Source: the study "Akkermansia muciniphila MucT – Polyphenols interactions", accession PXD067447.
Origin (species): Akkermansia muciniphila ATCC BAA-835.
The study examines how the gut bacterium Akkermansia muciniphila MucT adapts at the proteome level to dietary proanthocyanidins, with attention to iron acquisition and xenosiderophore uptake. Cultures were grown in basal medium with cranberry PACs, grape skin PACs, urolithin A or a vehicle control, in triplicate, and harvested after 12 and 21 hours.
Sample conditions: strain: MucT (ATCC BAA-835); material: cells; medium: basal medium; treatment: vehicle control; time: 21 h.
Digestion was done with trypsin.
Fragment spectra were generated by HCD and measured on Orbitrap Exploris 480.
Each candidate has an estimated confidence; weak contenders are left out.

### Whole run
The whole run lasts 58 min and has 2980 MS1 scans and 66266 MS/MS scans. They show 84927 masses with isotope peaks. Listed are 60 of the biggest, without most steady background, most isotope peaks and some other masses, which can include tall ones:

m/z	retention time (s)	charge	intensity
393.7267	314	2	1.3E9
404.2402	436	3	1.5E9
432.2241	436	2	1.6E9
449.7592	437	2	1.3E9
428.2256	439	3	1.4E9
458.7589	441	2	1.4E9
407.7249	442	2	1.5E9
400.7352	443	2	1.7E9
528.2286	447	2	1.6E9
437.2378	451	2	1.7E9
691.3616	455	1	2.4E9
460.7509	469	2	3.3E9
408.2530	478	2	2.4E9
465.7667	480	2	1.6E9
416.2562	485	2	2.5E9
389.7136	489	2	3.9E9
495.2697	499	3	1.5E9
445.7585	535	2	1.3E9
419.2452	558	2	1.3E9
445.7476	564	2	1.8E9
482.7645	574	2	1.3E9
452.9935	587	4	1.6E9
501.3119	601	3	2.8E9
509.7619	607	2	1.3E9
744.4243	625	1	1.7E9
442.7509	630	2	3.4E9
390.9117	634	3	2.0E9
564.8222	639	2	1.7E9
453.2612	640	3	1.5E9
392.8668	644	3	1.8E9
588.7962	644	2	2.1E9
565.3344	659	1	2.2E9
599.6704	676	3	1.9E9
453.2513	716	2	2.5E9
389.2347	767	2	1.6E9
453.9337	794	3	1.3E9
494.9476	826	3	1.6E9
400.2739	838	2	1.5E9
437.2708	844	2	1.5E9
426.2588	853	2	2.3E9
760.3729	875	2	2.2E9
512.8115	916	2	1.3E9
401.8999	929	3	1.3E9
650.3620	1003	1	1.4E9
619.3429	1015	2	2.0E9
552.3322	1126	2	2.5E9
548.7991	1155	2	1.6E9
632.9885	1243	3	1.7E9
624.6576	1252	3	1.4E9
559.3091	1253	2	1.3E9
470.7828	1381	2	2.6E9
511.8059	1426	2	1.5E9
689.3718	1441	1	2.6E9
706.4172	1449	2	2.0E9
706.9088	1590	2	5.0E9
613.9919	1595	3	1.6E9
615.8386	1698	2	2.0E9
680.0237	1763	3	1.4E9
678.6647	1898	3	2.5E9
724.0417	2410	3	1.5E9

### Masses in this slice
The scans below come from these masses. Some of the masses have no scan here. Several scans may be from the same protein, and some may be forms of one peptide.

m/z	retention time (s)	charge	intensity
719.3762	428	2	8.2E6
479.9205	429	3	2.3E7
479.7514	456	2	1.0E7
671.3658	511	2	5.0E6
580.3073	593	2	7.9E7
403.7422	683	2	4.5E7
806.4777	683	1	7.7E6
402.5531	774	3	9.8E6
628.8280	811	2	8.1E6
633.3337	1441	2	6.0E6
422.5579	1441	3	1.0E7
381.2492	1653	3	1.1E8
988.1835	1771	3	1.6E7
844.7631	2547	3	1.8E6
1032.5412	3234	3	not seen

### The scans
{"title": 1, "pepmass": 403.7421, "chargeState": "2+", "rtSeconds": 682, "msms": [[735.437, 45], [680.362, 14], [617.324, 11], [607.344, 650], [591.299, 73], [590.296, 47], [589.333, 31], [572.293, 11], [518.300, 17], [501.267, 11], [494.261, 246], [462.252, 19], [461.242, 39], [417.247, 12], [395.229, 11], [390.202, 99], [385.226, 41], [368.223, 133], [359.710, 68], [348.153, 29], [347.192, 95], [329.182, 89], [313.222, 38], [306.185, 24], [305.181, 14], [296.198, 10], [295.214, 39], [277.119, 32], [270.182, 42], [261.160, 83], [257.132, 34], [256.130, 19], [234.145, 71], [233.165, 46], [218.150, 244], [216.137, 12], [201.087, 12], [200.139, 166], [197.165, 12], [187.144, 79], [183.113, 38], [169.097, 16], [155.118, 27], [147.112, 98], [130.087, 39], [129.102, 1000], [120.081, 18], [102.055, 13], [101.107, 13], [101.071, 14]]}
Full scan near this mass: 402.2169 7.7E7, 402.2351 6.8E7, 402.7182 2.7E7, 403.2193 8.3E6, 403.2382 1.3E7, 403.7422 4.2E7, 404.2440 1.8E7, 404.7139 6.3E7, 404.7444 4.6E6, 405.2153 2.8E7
Peak labels: 147.112 = y1 +K; 218.150 = y2 +A; 347.192 = y3 +E; 494.261 = y4 +F; 607.344 = y5 +L; 735.437 = y6 +K; 368.223 = y6 2+; 200.139 = b2 +AK; 313.222 = b3 +L; 589.333 = b5 +FE; 129.102 = y1-H2O; 130.087 = y1-NH3; 329.182 = y3-H2O; 359.710 = y6-NH3 2+; 183.113 = b2-NH3; 295.214 = b3-H2O; 296.198 = b3-NH3; 395.229 = precursor-NH3 2+; 201.087 = int. EA; 233.165 = int. LF-CO; 261.160 = int. LF; 277.119 = int. FE; 348.153 = int. FEA; 390.202 = int. LFE; 461.242 = int. LFEA; 518.300 = int. KLFE; 101.107 = Imm-K; 102.055 = Imm-E; 120.081 = Imm-F
Call: AKLFEAK
Chance of being right: 99%

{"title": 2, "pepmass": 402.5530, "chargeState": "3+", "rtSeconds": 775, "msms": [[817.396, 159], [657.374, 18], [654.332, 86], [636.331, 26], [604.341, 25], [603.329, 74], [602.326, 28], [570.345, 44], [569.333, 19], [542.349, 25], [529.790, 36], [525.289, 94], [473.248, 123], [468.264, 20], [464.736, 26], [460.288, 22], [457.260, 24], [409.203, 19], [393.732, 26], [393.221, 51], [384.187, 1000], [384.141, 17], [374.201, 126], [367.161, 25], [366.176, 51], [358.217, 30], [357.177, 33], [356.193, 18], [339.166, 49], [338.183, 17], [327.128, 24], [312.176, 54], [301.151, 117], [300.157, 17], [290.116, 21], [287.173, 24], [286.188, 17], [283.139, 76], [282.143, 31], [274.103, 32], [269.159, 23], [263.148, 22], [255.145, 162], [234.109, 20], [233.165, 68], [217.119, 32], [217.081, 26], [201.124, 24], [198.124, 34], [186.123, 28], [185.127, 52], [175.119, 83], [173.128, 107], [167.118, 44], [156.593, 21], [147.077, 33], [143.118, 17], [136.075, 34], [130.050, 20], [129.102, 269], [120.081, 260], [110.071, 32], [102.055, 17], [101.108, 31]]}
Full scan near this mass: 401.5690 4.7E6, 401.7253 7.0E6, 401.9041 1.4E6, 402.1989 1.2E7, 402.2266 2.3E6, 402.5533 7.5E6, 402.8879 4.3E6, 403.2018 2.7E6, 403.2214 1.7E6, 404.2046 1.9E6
Peak labels: 175.119 = y1 +R; 312.176 = y2 +H; 156.593 = y2 2+; 468.264 = y4 +GV; 525.289 = y5 +G; 263.148 = y5 2+; 654.332 = y6 +E; 817.396 = y7 +Y; 409.203 = y7 2+; 473.248 = y8 2+ +K; 529.790 = y9 2+ +L; 464.736 = y8-NH3 2+; 186.123 = b3-H2O 2+; 233.165 = a2; 603.329 = precursor 2+; 101.108 = Imm-K; 102.055 = Imm-E; 110.071 = Imm-H; 120.081 = Imm-F; 136.075 = Imm-Y
Call: FLKYEGGVHR
Chance of being right: 99%

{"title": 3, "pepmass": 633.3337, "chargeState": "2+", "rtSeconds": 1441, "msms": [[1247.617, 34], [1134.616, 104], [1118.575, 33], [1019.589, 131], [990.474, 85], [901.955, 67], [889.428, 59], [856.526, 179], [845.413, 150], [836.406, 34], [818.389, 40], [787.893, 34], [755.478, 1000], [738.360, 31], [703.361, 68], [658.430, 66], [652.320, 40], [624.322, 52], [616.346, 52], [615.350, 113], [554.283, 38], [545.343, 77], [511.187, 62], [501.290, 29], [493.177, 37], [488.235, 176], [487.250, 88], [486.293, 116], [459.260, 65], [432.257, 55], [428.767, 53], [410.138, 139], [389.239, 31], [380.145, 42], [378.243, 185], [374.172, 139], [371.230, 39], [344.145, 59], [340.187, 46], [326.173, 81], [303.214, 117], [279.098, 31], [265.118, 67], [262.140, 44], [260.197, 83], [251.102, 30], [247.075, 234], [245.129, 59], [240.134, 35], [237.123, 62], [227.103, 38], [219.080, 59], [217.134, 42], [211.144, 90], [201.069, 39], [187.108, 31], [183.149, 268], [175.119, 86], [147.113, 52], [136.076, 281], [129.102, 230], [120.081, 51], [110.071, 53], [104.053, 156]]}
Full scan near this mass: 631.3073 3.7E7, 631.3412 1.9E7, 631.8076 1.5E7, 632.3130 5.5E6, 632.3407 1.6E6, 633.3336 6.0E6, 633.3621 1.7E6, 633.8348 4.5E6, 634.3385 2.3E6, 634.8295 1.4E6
Peak labels: 175.119 = y1 +R; 303.214 = y2 +K; 432.257 = y3 +E; 545.343 = y4 +I; 658.430 = y5 +L; 755.478 = y6 +P; 378.243 = y6 2+; 856.526 = y7 +T; 428.767 = y7 2+; 1019.589 = y8 +Y; 1134.616 = y9 +D; 247.075 = b2 +MD; 410.138 = b3 +Y; 511.187 = b4 +T; 501.290 = y8-H2O 2+; 493.177 = b4-H2O; 219.080 = a2; 624.322 = precursor-H2O 2+; 183.149 = int. PL-CO; 211.144 = int. PL; 237.123 = int. YT-CO; 251.102 = int. DY-CO; 265.118 = int. YT; 279.098 = int. DY; 371.230 = int. IEK; 380.145 = int. DYT; 104.053 = Imm-M; 136.076 = Imm-Y
Call: MDYTPLIEKR
Chance of being right: 99%

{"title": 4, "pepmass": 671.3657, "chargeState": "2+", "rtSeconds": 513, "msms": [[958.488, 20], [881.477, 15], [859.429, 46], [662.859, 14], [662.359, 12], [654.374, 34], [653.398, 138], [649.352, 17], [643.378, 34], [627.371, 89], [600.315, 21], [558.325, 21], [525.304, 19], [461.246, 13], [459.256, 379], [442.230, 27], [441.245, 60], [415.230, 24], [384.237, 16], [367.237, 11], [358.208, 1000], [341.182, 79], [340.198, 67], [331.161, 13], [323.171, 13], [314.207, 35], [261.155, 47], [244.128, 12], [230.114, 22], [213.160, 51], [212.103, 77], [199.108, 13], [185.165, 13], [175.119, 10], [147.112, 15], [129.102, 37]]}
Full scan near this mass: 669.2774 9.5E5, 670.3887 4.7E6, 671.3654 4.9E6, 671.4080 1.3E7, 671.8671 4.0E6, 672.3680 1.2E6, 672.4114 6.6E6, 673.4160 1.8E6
Peak labels: 175.119 = y1 +R; 461.246 = y4 +TQG; 859.429 = y8; 958.488 = y9 +V; 384.237 = b3 +VQR; 881.477 = b8; 441.245 = b8 2+; 662.359 = precursor-H2O 2+; 662.859 = precursor-NH3 2+
Call: VQRVPATETQGR
Chance of being right: 90%

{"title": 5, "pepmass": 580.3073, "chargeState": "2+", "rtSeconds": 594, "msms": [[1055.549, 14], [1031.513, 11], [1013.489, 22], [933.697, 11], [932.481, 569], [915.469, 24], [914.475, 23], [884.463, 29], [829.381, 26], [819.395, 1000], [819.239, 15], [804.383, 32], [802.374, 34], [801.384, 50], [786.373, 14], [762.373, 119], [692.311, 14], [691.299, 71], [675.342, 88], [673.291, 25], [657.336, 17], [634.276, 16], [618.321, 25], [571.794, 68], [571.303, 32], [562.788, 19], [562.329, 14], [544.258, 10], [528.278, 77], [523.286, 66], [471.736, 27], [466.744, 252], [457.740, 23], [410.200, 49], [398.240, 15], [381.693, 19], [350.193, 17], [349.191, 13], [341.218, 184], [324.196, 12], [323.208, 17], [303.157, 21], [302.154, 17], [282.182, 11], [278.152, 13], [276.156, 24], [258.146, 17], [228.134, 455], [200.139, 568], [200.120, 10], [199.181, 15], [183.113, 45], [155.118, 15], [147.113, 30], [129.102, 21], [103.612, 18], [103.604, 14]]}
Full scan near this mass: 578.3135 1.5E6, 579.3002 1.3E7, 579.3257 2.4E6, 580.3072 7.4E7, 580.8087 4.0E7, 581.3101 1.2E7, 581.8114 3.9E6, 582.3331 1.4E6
Peak labels: 147.113 = y1 +K; 276.156 = y2 +E; 618.321 = y5 +GRE; 675.342 = y6 +G; 762.373 = y7 +S; 381.693 = y7 2+; 819.395 = y8 +G; 410.200 = y8 2+; 932.481 = y9 +I; 466.744 = y9 2+; 523.286 = y10 2+ +L; 228.134 = b2 +NL; 341.218 = b3 +I; 398.240 = b4 +G; 884.463 = b9; 129.102 = y1-H2O; 258.146 = y2-H2O; 657.336 = y6-H2O; 801.384 = y8-H2O; 802.374 = y8-NH3; 914.475 = y9-H2O; 457.740 = y9-H2O 2+; 323.208 = b3-H2O; 324.196 = b3-NH3; 200.139 = a2; 571.303 = precursor-H2O 2+; 571.794 = precursor-NH3 2+
Call: NLIGSGGREEK
Chance of being right: 99%

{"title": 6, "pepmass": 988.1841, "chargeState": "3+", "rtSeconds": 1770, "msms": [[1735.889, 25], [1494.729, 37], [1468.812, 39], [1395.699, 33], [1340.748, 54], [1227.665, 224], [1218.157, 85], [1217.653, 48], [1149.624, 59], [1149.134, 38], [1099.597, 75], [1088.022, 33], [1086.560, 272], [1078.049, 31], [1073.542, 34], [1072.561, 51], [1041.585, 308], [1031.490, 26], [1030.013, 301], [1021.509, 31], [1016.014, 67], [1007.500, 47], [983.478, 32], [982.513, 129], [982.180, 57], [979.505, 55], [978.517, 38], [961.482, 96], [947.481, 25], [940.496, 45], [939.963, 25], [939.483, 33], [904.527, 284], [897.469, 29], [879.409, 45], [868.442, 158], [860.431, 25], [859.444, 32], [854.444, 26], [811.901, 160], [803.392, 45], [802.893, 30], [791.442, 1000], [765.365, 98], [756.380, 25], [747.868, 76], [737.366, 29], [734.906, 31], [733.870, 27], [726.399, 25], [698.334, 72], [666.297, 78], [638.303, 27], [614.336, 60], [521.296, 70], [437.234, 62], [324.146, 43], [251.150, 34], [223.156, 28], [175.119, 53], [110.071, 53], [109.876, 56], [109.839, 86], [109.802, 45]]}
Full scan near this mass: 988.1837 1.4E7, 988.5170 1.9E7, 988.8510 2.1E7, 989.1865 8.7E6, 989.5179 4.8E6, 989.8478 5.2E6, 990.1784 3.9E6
Peak labels: -
Call: no peptide assigned

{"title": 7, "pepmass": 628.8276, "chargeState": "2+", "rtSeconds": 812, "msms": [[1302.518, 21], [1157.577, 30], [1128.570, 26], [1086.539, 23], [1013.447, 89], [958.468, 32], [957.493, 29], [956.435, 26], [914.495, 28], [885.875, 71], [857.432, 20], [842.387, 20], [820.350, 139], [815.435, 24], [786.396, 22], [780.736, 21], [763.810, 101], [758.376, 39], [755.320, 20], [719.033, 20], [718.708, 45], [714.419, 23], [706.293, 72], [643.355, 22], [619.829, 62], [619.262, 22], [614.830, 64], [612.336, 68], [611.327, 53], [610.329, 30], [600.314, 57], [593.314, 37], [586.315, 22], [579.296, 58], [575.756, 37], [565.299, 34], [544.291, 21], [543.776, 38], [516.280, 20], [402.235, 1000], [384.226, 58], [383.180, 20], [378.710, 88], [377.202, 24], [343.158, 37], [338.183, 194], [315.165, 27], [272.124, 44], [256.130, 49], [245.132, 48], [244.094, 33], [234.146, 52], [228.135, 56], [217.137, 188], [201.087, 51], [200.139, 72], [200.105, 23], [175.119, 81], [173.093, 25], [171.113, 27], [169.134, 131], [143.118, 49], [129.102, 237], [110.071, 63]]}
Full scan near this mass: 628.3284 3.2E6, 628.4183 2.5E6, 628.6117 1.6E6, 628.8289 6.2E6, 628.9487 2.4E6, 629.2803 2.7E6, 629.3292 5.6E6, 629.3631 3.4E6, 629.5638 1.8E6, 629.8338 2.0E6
Peak labels: 175.119 = y1 +R; 1128.570 = y9; 200.139 = b2 +KA; 619.829 = precursor-H2O 2+; 110.071 = Imm-H
Call: KASEIMREHR
Chance of being right: 35%
Lower-ranked matches: anything else [65%]

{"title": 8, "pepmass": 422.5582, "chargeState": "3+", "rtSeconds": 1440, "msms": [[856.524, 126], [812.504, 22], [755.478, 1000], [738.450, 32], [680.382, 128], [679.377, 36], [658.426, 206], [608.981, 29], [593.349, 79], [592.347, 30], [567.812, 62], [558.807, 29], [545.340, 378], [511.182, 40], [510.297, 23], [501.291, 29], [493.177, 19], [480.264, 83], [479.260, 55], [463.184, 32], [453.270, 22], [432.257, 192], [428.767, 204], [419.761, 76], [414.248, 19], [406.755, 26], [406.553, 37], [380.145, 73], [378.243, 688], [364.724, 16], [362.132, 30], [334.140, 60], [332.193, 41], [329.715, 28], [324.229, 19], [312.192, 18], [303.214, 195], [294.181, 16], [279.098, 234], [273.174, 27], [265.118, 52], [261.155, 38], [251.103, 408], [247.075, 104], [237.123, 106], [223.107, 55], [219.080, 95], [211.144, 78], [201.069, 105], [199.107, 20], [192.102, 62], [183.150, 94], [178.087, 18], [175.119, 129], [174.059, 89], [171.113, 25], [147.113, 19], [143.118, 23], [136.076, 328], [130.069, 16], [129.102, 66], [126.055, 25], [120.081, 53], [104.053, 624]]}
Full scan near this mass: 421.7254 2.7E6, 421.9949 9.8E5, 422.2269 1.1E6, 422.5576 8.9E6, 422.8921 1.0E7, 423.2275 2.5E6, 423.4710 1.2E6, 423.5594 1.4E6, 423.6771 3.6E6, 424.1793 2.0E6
The same neutral mass as scan 3, in a different charge state and at about the same time. Recurring here: scan 3's y2, y3, y4, y5, y6, y6 2+, y7 and y7 2+.
Peak labels: 175.119 = y1 +R; 303.214 = y2 +K; 432.257 = y3 +E; 545.340 = y4 +I; 273.174 = y4 2+; 658.426 = y5 +L; 329.715 = y5 2+; 755.478 = y6 +P; 378.243 = y6 2+; 856.524 = y7 +T; 428.767 = y7 2+; 510.297 = y8 2+ +Y; 567.812 = y9 2+ +D; 247.075 = b2 +MD; 511.182 = b4 +YT; 414.248 = y3-H2O; 738.450 = y6-NH3; 419.761 = y7-H2O 2+; 501.291 = y8-H2O 2+; 558.807 = y9-H2O 2+; 493.177 = b4-H2O; 219.080 = a2; 171.113 = int. TP-CO; 183.150 = int. PL-CO; 199.107 = int. TP; 211.144 = int. PL; 237.123 = int. YT-CO; 251.103 = int. DY-CO; 265.118 = int. YT; 279.098 = int. DY; 294.181 = int. TPL-H2O; 312.192 = int. TPL; 324.229 = int. PLI; 362.132 = int. DYT-H2O; 380.145 = int. DYT; 453.270 = int. PLIE; 104.053 = Imm-M; 136.076 = Imm-Y
Call: MDYTPLIEKR
Chance of being right: 99%

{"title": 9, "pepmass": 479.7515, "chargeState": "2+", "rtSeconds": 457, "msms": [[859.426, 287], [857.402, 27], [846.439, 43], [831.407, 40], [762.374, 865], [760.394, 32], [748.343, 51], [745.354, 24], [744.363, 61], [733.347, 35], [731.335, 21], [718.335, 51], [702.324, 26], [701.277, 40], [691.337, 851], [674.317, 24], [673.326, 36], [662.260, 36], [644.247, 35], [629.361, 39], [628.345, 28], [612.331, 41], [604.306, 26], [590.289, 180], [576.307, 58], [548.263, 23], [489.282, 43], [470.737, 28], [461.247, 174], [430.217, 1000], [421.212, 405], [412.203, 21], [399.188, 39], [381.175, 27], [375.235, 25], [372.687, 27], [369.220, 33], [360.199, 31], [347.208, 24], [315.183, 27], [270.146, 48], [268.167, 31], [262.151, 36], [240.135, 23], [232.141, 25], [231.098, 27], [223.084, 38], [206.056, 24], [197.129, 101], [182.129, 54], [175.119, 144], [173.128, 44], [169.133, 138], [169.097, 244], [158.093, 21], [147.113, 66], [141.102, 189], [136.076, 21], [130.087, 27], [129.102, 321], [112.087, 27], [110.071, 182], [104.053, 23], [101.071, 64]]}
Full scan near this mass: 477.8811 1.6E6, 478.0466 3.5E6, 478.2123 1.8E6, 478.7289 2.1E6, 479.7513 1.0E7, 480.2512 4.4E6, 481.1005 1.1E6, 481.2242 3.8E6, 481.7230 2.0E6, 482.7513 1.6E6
Relative to scan 4, the neutral mass is about 383.23 Da lighter. The peaks in common include scan 4's y1, y4 and y8.
Peak labels: 175.119 = y1 +R; 232.141 = y2 +G; 360.199 = y3 +Q; 461.247 = y4 +T; 590.289 = y5 +E; 691.337 = y6 +T; 762.374 = y7 +A; 859.426 = y8 +P; 430.217 = y8 2+; 197.129 = b2 +VP; 268.167 = b3 +A; 158.093 = y1-NH3; 673.326 = y6-H2O; 674.317 = y6-NH3; 744.363 = y7-H2O; 745.354 = y7-NH3; 372.687 = y7-H2O 2+; 421.212 = y8-H2O 2+; 169.133 = a2; 141.102 = int. PA-CO; 169.097 = int. PA; 231.098 = int. TE; 270.146 = int. PAT; 399.188 = int. PATE; 101.071 = Imm-Q; 112.087 = Imm-R-NH3
Call: VPATETQGR
Chance of being right: 99%

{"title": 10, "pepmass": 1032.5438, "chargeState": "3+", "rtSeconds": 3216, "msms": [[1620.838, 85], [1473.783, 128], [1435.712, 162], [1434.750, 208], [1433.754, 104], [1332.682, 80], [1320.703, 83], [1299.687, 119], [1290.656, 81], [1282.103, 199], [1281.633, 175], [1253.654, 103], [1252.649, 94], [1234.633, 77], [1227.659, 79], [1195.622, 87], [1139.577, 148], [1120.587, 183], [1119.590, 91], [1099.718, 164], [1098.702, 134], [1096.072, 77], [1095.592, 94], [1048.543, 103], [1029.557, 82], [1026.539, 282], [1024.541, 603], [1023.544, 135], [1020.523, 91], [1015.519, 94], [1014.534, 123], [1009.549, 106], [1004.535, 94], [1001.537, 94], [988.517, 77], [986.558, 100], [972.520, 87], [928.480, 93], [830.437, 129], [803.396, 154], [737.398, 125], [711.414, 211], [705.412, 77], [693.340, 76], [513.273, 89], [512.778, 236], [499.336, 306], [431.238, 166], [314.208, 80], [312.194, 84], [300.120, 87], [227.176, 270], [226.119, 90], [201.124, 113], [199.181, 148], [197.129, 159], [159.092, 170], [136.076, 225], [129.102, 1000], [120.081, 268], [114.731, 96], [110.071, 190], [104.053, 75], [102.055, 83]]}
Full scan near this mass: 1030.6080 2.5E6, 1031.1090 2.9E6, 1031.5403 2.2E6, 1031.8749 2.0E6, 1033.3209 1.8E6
Peak labels: -
Call: unknown

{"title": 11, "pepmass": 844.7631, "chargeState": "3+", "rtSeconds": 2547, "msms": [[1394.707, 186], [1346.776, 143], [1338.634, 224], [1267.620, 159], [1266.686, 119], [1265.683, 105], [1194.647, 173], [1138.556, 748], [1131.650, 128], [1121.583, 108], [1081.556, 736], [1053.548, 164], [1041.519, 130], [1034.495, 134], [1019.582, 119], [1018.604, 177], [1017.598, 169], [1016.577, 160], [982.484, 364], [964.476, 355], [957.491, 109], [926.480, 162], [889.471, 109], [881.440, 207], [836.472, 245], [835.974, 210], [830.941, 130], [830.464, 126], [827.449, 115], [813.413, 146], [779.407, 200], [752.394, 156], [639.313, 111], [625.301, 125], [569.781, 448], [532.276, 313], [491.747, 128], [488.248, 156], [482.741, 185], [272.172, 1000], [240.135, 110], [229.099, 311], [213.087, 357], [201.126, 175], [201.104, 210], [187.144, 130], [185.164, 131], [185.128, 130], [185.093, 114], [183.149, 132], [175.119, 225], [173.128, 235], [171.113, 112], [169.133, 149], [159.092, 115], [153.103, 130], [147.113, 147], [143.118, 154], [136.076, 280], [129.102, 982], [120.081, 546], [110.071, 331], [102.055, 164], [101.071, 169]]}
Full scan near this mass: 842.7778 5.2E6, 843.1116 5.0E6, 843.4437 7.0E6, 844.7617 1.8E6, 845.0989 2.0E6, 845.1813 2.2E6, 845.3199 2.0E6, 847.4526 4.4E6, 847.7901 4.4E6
Peak labels: 147.113 = y1 +K; 779.407 = y6; 926.480 = y7 +F; 1041.519 = y8 +D; 1138.556 = y9 +P; 569.781 = y9 2+; 1267.620 = y10 +E; 1338.634 = y11 +A; 639.313 = b5; 752.394 = b6 +L; 881.440 = b7 +E; 982.484 = b8 +T; 491.747 = b8 2+; 1081.556 = b9 +V; 1194.647 = b10 +I; 1265.683 = b11 +A; 1394.707 = b12 +E; 129.102 = y1-H2O; 625.301 = y10-H2O 2+; 964.476 = b8-H2O; 482.741 = b8-H2O 2+; 532.276 = b9-H2O 2+; 185.093 = int. PD-CO; 185.128 = int. IA; 213.087 = int. PD; 101.071 = Imm-Q; 102.055 = Imm-E; 120.081 = Imm-F; 1266.686 = b11 iso1
Call: [Gln->pyro-Glu]-QRLEELETVIAEPDFFNDQKK
Chance of being right: 99%

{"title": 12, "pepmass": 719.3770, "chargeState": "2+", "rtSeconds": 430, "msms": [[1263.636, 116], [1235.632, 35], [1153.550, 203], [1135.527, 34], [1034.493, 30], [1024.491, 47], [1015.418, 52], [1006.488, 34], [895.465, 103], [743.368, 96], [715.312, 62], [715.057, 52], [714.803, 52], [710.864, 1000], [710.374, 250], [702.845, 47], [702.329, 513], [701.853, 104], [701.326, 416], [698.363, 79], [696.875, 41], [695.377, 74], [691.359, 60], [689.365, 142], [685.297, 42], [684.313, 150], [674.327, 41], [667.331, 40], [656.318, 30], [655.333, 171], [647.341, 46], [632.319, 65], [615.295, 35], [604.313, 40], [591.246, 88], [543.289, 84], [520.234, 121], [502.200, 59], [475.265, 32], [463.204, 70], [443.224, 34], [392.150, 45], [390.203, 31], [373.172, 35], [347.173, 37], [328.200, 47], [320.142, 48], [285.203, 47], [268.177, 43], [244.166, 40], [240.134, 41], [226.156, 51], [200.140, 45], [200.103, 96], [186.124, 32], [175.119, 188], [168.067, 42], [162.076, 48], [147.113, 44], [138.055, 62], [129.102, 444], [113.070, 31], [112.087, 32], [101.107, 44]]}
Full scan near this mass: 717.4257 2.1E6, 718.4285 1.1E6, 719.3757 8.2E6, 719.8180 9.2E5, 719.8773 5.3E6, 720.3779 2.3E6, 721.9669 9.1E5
Peak labels: 175.119 = y1 +R; 695.377 = y6; 895.465 = y8 +AE; 1024.491 = y9 +E; 1153.550 = y10 +E; 655.333 = y11 2+ +R; 285.203 = b2 +KR; 543.289 = b4 +EE; 743.368 = b6 +AE; 1263.636 = b11; 632.319 = b11 2+; 1006.488 = y9-H2O; 1135.527 = y10-H2O; 268.177 = b2-NH3; 101.107 = a1; 1235.632 = a11; 710.374 = precursor-H2O 2+; 710.864 = precursor-NH3 2+; 112.087 = Imm-R-NH3
Call: KREEAEKYSAAR
Chance of being right: 99%

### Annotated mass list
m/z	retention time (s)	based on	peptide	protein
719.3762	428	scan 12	KREEAEKYSAAR	prfA
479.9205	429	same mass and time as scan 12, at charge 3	KREEAEKYSAAR	prfA
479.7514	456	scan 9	VPATETQGR	prfA
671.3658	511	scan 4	VQRVPATETQGR	prfA
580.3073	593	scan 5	NLIGSGGREEK	prfA
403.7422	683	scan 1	AKLFEAK	prfA
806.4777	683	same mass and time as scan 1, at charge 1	AKLFEAK	prfA
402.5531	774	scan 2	FLKYEGGVHR	prfA
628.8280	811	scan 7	KASEIMREHR (only a guess)	prfA, if the peptide is right
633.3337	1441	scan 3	MDYTPLIEKR	prfA
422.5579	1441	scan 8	MDYTPLIEKR	prfA
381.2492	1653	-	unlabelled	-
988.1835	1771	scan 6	unlabelled	-
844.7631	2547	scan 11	[Gln->pyro-Glu]-QRLEELETVIAEPDFFNDQKK	prfA
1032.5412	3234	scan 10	unlabelled	-

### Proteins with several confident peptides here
- Scans 1, 2, 3, 4, 5, 8, 9, 11 and 12: 8 peptides of Peptide chain release factor 1 (prfA, B2UL99). These scans cover residues 1-10, 12-32, 174-195, 275-293 and 295-305 of its 358 residues. Scan 7 may belong here too.